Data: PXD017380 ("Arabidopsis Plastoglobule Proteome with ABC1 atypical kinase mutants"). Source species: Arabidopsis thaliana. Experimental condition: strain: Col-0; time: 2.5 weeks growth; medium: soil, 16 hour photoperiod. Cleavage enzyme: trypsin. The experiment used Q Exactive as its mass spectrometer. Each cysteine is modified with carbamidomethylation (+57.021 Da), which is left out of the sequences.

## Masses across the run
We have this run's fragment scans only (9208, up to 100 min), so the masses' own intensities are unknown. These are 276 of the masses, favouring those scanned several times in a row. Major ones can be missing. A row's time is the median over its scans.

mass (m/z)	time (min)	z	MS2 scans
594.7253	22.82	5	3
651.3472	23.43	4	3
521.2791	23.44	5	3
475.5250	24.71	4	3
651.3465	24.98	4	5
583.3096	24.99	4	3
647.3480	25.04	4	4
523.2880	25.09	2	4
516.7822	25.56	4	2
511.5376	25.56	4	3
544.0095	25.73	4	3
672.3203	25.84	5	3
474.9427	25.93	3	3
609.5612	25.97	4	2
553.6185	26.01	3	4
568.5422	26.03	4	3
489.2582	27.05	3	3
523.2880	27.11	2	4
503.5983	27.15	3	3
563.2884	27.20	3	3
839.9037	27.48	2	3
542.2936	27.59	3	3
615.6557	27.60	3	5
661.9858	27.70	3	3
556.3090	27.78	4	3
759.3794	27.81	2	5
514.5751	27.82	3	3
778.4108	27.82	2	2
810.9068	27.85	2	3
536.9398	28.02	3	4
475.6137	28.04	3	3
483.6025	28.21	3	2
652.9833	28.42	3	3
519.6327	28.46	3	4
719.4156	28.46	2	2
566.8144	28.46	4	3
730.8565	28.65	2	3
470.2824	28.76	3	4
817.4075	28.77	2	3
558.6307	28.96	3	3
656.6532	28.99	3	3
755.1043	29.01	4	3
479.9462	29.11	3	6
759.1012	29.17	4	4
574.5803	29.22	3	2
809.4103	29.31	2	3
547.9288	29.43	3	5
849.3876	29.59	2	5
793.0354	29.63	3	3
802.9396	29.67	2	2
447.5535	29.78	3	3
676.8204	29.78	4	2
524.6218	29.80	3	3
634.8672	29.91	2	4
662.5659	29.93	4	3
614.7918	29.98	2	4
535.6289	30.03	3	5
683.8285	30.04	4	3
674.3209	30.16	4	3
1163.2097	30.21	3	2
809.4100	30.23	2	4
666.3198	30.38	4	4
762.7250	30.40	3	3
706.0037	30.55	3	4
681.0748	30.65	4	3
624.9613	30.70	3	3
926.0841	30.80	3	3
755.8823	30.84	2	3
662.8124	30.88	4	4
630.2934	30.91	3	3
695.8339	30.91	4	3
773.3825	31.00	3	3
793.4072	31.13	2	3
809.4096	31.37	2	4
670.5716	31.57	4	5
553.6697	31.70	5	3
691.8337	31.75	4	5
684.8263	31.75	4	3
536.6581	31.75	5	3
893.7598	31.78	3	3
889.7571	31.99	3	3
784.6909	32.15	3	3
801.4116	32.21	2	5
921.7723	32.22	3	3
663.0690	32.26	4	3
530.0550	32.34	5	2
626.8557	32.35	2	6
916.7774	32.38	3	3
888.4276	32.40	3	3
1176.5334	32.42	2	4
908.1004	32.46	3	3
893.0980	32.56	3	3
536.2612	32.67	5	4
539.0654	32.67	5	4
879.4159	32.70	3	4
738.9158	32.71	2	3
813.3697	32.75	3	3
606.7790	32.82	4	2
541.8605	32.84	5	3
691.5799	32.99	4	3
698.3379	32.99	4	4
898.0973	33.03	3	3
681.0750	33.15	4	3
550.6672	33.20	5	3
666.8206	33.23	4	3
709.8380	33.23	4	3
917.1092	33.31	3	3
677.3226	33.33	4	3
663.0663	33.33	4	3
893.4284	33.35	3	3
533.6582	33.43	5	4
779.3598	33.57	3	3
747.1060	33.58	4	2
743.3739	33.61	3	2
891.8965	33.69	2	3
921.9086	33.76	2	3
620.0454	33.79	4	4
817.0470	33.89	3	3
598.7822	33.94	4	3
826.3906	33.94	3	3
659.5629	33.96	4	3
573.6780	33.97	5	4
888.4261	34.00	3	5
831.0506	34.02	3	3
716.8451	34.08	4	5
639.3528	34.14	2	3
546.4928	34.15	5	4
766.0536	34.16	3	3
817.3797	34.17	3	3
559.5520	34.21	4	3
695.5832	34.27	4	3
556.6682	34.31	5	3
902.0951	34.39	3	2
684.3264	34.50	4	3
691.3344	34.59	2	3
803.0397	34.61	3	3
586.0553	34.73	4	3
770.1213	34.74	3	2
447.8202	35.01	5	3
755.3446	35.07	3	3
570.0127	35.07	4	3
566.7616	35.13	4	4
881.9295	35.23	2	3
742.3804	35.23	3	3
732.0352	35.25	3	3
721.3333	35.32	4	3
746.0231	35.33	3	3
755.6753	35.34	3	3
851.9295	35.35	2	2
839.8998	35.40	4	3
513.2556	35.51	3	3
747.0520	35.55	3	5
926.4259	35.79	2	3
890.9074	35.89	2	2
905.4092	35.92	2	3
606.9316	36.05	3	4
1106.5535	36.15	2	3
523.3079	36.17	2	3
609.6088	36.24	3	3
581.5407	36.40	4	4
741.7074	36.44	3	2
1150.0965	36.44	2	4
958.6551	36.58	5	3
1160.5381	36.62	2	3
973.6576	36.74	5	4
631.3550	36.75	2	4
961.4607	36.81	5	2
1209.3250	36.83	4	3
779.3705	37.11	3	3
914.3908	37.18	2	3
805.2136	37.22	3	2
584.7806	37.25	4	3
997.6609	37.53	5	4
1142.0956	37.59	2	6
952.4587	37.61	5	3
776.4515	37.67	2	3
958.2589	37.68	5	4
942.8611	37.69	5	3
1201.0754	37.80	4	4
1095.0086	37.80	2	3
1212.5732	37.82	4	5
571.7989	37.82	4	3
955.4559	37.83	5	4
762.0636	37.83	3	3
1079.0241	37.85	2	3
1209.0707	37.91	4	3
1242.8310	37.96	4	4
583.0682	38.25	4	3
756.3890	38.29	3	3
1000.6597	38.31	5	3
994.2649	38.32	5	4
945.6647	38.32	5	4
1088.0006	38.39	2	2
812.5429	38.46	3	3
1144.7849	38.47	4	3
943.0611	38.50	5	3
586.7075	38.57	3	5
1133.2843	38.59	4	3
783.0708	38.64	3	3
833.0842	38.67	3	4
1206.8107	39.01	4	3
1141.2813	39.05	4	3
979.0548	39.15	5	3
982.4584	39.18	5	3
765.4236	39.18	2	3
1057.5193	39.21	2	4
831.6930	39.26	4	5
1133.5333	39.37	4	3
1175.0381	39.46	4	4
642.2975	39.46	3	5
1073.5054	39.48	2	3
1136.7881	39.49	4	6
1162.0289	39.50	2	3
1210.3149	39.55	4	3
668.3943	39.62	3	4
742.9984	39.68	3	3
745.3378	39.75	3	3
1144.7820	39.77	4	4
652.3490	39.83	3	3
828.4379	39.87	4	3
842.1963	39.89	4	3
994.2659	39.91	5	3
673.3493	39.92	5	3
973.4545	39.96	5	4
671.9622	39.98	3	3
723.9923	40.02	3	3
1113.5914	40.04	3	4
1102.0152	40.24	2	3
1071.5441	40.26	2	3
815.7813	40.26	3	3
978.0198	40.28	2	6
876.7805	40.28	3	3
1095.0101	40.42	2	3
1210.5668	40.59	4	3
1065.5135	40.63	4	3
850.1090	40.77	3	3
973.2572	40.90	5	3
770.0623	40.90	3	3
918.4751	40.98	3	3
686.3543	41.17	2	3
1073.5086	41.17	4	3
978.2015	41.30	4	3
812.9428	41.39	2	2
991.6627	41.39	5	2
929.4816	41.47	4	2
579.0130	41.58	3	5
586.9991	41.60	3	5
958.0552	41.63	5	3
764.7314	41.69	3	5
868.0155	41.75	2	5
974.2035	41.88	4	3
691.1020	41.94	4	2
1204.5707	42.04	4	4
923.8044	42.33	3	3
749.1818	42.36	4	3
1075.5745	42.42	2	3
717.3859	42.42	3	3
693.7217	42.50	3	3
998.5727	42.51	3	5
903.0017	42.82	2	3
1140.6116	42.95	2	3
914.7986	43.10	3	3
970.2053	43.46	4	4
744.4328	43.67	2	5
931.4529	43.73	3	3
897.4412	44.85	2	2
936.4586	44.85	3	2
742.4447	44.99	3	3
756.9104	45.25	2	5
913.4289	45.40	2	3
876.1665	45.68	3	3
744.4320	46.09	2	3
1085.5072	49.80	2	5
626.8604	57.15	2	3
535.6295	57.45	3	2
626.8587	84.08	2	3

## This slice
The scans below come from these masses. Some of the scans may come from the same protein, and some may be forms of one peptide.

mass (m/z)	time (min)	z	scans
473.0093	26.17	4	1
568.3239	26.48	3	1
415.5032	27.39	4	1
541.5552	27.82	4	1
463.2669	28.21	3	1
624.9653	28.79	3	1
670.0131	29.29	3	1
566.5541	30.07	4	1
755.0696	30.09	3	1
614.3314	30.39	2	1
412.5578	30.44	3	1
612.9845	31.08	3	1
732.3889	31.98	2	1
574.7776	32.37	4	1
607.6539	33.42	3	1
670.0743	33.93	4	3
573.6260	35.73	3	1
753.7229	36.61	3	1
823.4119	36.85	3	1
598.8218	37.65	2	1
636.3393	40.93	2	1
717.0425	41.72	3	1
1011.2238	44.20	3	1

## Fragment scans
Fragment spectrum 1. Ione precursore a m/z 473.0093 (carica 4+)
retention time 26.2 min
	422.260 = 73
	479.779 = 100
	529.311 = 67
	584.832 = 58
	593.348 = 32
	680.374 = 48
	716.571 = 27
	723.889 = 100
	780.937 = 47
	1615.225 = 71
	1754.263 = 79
Hits: {"LSELSSSQVDSLKSRPR": "90%"}
Assignments:
ion	m/z
y7^2	422.26
y8^2	479.78
y9^2	529.31
y10^2	593.35
y12^2	680.37
y13^2	723.89
y10-NH3^2	584.83

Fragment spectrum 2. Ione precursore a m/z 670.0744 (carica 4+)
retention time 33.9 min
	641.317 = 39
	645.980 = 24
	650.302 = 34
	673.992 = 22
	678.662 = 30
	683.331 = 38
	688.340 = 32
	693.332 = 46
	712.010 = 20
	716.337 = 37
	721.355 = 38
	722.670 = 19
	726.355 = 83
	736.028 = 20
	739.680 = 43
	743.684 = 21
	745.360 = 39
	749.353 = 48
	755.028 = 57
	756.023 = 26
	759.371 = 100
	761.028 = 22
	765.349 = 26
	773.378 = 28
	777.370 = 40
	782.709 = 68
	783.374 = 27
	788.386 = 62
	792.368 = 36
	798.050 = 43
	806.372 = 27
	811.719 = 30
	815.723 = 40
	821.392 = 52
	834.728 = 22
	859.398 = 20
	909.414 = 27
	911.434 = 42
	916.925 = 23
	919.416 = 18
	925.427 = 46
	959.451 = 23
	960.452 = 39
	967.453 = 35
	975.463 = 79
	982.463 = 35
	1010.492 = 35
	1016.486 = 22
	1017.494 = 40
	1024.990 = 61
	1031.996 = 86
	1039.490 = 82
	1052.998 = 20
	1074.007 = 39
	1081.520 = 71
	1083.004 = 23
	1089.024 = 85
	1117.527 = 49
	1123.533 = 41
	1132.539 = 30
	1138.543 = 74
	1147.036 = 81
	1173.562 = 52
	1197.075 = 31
Hits: not identified

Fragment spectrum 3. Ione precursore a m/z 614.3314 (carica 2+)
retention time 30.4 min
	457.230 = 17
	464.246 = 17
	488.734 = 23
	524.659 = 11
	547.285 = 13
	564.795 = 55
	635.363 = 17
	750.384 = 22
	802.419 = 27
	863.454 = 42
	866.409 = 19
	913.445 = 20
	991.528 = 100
Hits: {"VHQLDFALER": "99%"}
Assignments:
ion	m/z
y5	635.36
y6	750.38
y7	863.45
y8	991.53
y9^2	564.80

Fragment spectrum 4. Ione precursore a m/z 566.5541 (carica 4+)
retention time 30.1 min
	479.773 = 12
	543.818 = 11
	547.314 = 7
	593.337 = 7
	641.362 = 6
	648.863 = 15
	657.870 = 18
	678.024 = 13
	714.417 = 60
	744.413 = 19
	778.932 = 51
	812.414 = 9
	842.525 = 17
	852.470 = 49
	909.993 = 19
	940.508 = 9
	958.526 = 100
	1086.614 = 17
Hits: {"TLSGSNFEIEVKPADKVSDVK": "90%"}
Assignments:
ion	m/z
y5	547.31
y9	958.53
y9^2	479.77
y10	1086.61
y10^2	543.82
y11^2	593.34
y12^2	657.87
y13^2	714.42
y14^2	778.93
y15^2	852.47
y9-H2O	940.51
y12-H2O^2	648.86

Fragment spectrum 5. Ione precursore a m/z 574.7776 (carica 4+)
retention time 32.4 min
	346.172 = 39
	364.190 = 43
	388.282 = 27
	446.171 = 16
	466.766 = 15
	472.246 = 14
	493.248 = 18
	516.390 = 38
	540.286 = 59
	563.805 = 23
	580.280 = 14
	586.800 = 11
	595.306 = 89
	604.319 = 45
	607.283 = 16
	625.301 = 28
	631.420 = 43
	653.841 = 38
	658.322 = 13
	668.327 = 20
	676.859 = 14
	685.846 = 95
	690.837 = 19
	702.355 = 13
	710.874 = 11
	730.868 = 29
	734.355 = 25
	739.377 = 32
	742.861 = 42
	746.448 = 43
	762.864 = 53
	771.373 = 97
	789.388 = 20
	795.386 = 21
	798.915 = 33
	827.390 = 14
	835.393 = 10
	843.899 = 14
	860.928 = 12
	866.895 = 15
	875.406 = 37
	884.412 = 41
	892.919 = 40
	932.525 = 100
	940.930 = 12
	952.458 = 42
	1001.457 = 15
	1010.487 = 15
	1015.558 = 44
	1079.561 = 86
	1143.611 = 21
Hits: {"IYSFNEGNYQM(ox)WDDKLKK as its M+1 isotope": "99%"}
Assignments:
ion	m/z
y4	516.39
y5	631.42
y6	746.45
y7	932.53
y7^2	466.77
y8	1079.56
y8^2	540.29
y9^2	604.32
y10^2	685.85
y11^2	742.86
y12^2	771.37
y14^2	892.92
b3	364.19
b5	625.30
y8-CH4SO	1015.56
y9-H2O^2	595.31
y11-NH3^2	734.36
y12-CH4SO^2	739.38
y12-NH3^2	762.86
y13-NH3^2	827.39
y14-CH4SO^2	860.93
y14-NH3^2	884.41
y16-NH3^2	1001.46
b3-H2O	346.17
b4-H2O	493.25
b5-H2O	607.28
internal-DDKL	472.25

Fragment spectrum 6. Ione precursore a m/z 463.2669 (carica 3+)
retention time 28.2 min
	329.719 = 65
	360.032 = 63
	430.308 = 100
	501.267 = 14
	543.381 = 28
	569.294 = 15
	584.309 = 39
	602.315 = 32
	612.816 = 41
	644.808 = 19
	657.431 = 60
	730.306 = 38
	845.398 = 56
Hits: {"SKLDGTENIALVK": "90%"}
Assignments:
ion	m/z
y4	430.31
y5	543.38
y6	657.43
b5	501.27
b6	602.32
b8	845.40
b6-H2O	584.31

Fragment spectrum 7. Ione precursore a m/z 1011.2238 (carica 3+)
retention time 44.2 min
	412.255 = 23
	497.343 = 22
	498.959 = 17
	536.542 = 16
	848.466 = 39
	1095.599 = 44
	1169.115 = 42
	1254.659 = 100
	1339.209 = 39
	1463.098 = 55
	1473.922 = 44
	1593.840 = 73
Hits: {"IGLAGLAVM(ox)GQNLALNIADKGFPISVYNR": "60%"}
Assignments:
ion	m/z
y7	848.47
y14	1593.84
y20^2	1095.60
y21^2	1169.12
y25^2	1339.21
b5	412.26

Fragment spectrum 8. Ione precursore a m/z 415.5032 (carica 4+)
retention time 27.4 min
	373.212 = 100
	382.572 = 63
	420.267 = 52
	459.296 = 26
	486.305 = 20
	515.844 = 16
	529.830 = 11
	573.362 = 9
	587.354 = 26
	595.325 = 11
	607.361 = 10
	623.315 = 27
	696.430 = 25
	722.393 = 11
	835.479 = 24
Hits: {"DLKEHVIKPIIPEK": "90%"}
Assignments:
ion	m/z
y3	373.21
y4	486.31
y6	696.43
b5	623.32
b6	722.39
b7	835.48
b10^2	587.35
a5	595.33

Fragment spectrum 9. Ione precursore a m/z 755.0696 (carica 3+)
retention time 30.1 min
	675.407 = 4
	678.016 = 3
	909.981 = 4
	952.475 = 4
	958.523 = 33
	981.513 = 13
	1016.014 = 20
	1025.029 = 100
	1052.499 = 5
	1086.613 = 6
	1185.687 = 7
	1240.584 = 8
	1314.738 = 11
Hits: {"TLSGSNFEIEVKPADKVSDVK": "90%"}
Assignments:
ion	m/z
y6	675.41
y9	958.52
y10	1086.61
y11	1185.69
y12	1314.74
y18^2	981.51
y19^2	1025.03
y19-H2O^2	1016.01

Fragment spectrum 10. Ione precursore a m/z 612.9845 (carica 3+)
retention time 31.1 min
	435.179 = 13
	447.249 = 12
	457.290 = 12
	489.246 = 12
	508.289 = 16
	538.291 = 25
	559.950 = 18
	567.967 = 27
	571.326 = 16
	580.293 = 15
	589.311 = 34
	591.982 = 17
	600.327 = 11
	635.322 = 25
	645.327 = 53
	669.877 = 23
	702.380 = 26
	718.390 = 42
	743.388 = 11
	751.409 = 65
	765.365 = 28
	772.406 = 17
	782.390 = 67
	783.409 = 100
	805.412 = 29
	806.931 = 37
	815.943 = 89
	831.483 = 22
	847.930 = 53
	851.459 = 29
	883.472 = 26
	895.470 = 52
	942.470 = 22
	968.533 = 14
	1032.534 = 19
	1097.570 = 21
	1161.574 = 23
Hits: {"AAEYLKEHLFNNLM(ox)K": "99%"}
Assignments:
ion	m/z
y5	635.32
y6	782.39
y7	895.47
y8	1032.53
y9	1161.57
y10^2	645.33
y12^2	783.41
y13^2	847.93
b4	435.18
b7	805.41
b8	942.47
b13^2	772.41
y6-CH4SO	718.39
y6-NH3	765.37
y8-CH4SO	968.53
y9-CH4SO	1097.57
y12-CH4SO^2	751.41
internal-LFNN	489.25
internal-LKEH	508.29

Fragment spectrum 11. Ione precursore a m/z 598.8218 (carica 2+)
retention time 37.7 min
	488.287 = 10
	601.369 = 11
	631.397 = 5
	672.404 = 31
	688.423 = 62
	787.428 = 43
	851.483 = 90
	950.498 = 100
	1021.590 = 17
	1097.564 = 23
Hits: {"VFYDAIEALR": "99%"}
Assignments:
ion	m/z
y4	488.29
y5	601.37
y6	672.40
y7	787.43
y8	950.50
y9	1097.56

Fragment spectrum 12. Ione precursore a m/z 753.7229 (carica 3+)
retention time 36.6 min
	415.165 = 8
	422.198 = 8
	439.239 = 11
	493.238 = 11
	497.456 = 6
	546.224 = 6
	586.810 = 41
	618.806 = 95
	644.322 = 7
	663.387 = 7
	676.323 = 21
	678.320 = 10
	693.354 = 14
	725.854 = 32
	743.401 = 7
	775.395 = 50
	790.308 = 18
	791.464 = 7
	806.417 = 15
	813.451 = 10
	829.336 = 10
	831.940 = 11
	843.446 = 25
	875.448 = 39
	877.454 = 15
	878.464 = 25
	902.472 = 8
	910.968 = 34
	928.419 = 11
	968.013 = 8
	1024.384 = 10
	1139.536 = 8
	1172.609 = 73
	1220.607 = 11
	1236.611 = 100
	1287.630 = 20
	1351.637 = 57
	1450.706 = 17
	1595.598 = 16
Hits: {"NPNLASLVVDPDFAKEM(ox)VQR": "99%"}
Assignments:
ion	m/z
y5	678.32
y6	806.42
y7	877.45
y7^2	439.24
y9	1139.54
y10	1236.61
y10^2	618.81
y11	1351.64
y11^2	676.32
y12	1450.71
y12^2	725.85
y13^2	775.40
y14^2	831.94
y15^2	875.45
y16^2	910.97
y10-CH4SO	1172.61
y10-CH4SO^2	586.81
y11-CH4SO	1287.63
y11-CH4SO^2	644.32
y15-CH4SO^2	843.45
b4-NH3	422.20
b5-NH3	493.24
b7-NH3	693.35

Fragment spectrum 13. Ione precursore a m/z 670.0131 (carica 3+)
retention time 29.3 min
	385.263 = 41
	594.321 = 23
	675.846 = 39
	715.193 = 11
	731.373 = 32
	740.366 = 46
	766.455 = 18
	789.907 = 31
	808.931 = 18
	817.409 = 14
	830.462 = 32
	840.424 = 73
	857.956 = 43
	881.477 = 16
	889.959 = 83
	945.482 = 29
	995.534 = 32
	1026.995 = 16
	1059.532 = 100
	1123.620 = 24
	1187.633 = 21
Hits: {"TQVTVEYKNDGGAM(ox)IPIR": "99%"}
Assignments:
ion	m/z
y3	385.26
y8	830.46
y9	945.48
y10	1059.53
y11	1187.63
y11^2	594.32
y12^2	675.85
y13^2	740.37
y14^2	789.91
y15^2	840.42
y16^2	889.96
y10-CH4SO	995.53
y13-H2O^2	731.37

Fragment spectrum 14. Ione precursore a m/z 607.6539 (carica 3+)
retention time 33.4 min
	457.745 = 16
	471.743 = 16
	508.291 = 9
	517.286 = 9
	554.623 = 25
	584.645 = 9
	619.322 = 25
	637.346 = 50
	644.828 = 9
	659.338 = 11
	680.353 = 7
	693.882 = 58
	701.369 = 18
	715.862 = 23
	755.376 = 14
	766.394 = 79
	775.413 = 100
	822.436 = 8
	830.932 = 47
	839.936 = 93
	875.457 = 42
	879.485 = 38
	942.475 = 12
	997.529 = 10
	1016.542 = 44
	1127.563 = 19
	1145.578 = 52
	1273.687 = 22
Relative to scan 10, this peptide measures about 15.99 Da lighter. Shared peaks include that scan's b8. Shifted by that mass: that scan's y5 to 619.32, y6 to 766.39, y7 to 879.49, y8 to 1016.54, y9 to 1145.58.
Hits: {"AAEYLKEHLFNNLMK": "99%"}
Assignments:
ion	m/z
y5	619.32
y6	766.39
y7	879.49
y8	1016.54
y9	1145.58
y10	1273.69
y10^2	637.35
y11^2	693.88
y12^2	775.41
y13^2	839.94
y14^2	875.46
b8	942.48
b8^2	471.74
b12^2	715.86
y9-H2O	1127.56
y13-H2O^2	830.93
b6-NH3	659.34
internal-LKEH	508.29

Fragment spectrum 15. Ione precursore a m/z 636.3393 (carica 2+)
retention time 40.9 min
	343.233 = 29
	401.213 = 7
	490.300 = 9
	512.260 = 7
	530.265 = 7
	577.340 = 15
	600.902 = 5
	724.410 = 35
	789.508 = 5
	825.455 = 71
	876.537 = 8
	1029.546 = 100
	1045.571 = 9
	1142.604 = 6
Hits: {"ELGFTFSFPVK": "98%"}
Assignments:
ion	m/z
y3	343.23
y4	490.30
y5	577.34
y6	724.41
y7	825.46
y9	1029.55
y10	1142.60
b5-H2O	530.27

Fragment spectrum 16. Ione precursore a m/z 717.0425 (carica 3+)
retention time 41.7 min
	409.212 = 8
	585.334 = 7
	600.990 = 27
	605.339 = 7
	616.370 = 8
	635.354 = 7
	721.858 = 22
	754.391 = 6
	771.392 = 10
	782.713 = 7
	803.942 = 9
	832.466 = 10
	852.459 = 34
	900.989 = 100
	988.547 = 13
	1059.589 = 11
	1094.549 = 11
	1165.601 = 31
Hits: {"FSNPPVDVKADFGAVMDVLK": "90%"}
Assignments:
ion	m/z
y5	605.34
y8	832.47
y10	1094.55
y11	1165.60
y14^2	754.39
y15^2	803.94
y16^2	852.46
y17^2	900.99
y17^3	600.99
internal-PPVD	409.21

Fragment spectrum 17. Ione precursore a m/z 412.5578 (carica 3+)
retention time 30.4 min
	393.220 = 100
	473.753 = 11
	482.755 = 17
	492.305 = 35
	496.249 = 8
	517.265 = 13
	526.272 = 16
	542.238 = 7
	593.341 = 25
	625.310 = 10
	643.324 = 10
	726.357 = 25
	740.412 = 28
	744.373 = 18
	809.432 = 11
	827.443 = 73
Hits: {"ALSHSFTVFAR": "99%"}
Assignments:
ion	m/z
y3	393.22
y5	593.34
y6	740.41
y7	827.44
y8^2	482.76
y9^2	526.27
b5	496.25
b6	643.32
b7	744.37
y7-H2O	809.43
y8-H2O^2	473.75
y9-H2O^2	517.27
b6-H2O	625.31
b7-H2O	726.36

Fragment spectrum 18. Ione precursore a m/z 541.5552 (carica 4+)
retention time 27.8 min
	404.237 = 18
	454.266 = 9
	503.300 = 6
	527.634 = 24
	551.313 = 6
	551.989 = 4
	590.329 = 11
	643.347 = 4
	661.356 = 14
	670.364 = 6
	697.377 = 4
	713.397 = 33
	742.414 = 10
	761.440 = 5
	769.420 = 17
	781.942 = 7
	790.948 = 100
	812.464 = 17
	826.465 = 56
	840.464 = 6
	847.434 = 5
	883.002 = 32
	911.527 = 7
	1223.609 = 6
Hits: {"NQGVIAPTDRTVVVSTAHGLK": "90%"}
Assignments:
ion	m/z
y7	713.40
y8	812.46
y9	911.53
y14^2	742.41
y15^2	790.95
y15^3	527.63
y16^2	826.47
y16^3	551.31
y17^2	883.00
b15^2	769.42
y15-H2O^2	781.94

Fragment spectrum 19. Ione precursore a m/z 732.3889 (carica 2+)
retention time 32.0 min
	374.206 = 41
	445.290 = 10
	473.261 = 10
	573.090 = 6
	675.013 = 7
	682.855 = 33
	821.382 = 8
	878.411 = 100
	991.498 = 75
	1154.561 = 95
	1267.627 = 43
Hits: {"VPLYIGSTEEVEK": "99%"}
Assignments:
ion	m/z
y7	821.38
y8	878.41
y9	991.50
y10	1154.56
y11	1267.63
y12^2	682.86
internal-PLY	374.21

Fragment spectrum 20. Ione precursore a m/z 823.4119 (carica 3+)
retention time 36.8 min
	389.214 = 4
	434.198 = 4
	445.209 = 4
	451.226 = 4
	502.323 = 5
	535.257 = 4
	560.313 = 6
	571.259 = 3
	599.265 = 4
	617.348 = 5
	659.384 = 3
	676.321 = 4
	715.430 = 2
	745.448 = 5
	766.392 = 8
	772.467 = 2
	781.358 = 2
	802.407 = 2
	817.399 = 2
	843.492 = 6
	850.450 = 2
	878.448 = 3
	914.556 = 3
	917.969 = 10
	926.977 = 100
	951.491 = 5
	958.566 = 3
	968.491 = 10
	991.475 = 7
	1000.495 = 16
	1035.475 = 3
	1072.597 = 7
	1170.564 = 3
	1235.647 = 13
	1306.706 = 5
Hits: {"NGPSLM(ox)PGGSFTAYNNVKDILEK": "90%"}
Assignments:
ion	m/z
y4	502.32
y5	617.35
y6	745.45
y8	958.57
y9	1072.60
y10	1235.65
y11	1306.71
y16^2	878.45
y17^2	926.98
y18^2	1000.50
y21^3	766.39
y17-H2O^2	917.97
y18-CH4SO^2	968.49
y18-H2O^2	991.48
b5-H2O	451.23
prec-H2O^3	817.40
internal-PSLM(ox)	445.21

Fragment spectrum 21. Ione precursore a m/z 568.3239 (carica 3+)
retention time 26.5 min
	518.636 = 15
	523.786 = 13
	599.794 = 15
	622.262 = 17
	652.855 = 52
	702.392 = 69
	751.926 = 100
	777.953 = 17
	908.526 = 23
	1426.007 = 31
Hits: {"TVVVSTAHGLKFTQSK": "90%"}
Assignments:
ion	m/z
y8	908.53
y12^2	652.86
y13^2	702.39
y14^2	751.93

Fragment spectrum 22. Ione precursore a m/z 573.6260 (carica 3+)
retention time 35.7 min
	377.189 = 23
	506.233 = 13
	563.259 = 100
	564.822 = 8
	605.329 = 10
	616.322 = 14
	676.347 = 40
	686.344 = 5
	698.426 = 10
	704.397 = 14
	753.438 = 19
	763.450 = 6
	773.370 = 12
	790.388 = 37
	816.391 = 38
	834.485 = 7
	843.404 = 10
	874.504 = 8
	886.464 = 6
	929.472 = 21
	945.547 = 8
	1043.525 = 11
Hits: {"SLEKGWDLNLGEMAR": "90%"}
Assignments:
ion	m/z
y3	377.19
y4	506.23
y5	563.26
y6	676.35
y7	790.39
b7	816.39
b8	929.47
b9	1043.53
y7-NH3	773.37
y12-H2O^2	686.34

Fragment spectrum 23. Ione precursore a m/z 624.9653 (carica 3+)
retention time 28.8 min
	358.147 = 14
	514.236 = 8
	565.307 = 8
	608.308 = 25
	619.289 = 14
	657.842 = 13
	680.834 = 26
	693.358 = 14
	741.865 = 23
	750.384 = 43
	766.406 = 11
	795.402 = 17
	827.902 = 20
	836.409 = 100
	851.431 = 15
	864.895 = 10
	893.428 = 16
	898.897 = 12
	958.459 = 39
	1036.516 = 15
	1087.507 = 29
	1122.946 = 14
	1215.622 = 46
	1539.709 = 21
Hits: {"SNGDNAVKEYTERFDK": "99%"}
Assignments:
ion	m/z
y4	565.31
y6	795.40
y7	958.46
y8	1087.51
y9	1215.62
y9^2	608.31
y10^2	657.84
y11^2	693.36
y12^2	750.38
y14^2	836.41
y15^2	893.43
y12-NH3^2	741.87
y14-NH3^2	827.90
prec-NH3^3	619.29

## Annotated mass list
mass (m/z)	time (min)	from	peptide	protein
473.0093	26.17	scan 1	LSELSSSQVDSLKSRPR	HISN8
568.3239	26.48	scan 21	TVVVSTAHGLKFTQSK	TS1 (or a close relative)
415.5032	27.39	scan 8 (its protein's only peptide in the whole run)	DLKEHVIKPIIPEK	SAM2 (rests on one peptide)
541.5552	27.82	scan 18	NQGVIAPTDRTVVVSTAHGLK	TS1
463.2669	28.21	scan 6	SKLDGTENIALVK	RIBA3
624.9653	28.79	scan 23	SNGDNAVKEYTERFDK	HISN8
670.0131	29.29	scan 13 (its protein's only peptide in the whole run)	TQVTVEYKNDGGAM(ox)IPIR	METK3 (rests on one peptide)
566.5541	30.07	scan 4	TLSGSNFEIEVKPADKVSDVK	RAD23D
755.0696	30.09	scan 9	TLSGSNFEIEVKPADKVSDVK	RAD23D
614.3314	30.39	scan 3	VHQLDFALER	F13K23.5
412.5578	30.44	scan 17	ALSHSFTVFAR	HISN8
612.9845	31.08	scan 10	AAEYLKEHLFNNLM(ox)K	At5g53140
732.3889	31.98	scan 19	VPLYIGSTEEVEK	CFBP1
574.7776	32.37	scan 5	IYSFNEGNYQM(ox)WDDKLKK as its M+1 isotope	CFBP1
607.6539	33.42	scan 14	AAEYLKEHLFNNLMK	At5g53140
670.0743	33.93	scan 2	unknown	-
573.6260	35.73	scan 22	SLEKGWDLNLGEMAR	PGD3
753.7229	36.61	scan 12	NPNLASLVVDPDFAKEM(ox)VQR	PGD3
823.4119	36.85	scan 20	NGPSLM(ox)PGGSFTAYNNVKDILEK	PGD3
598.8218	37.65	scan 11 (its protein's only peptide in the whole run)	VFYDAIEALR	KAS2 (rests on one peptide)
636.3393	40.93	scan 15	ELGFTFSFPVK	HXK1 (or a close relative)
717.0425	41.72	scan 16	FSNPPVDVKADFGAVMDVLK	TS1
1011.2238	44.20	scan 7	IGLAGLAVM(ox)GQNLALNIADKGFPISVYNR (uncertain)	PGD3, if the peptide is right

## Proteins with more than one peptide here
- Scans 1, 17 and 23: 3 peptides of Histidinol dehydrogenase, chloroplastic (HISN8, Q9C5U8). These scans cover residues 37-53, 72-87 and 331-341 of its 466 residues.
- Scans 5 and 19: 2 peptides of Fructose-1,6-bisphosphatase 1, chloroplastic (CFBP1, P25851). These scans cover residues 293-310 and 399-411 of its 417 residues.
- Scans 12, 20 and 22: 3 peptides of 6-phosphogluconate dehydrogenase, decarboxylating 3, chloroplastic (PGD3, Q9FFR3). These scans cover residues 142-164, 357-371 and 394-413 of its 487 residues. Scan 7 may belong here too.
- Scans 16, 18 and 21: 3 peptides of Threonine synthase 1, chloroplastic (TS1, Q9S7B5). These scans cover residues 457-482 and 497-516 of its 526 residues. 1 of the peptides could also come from a close relative.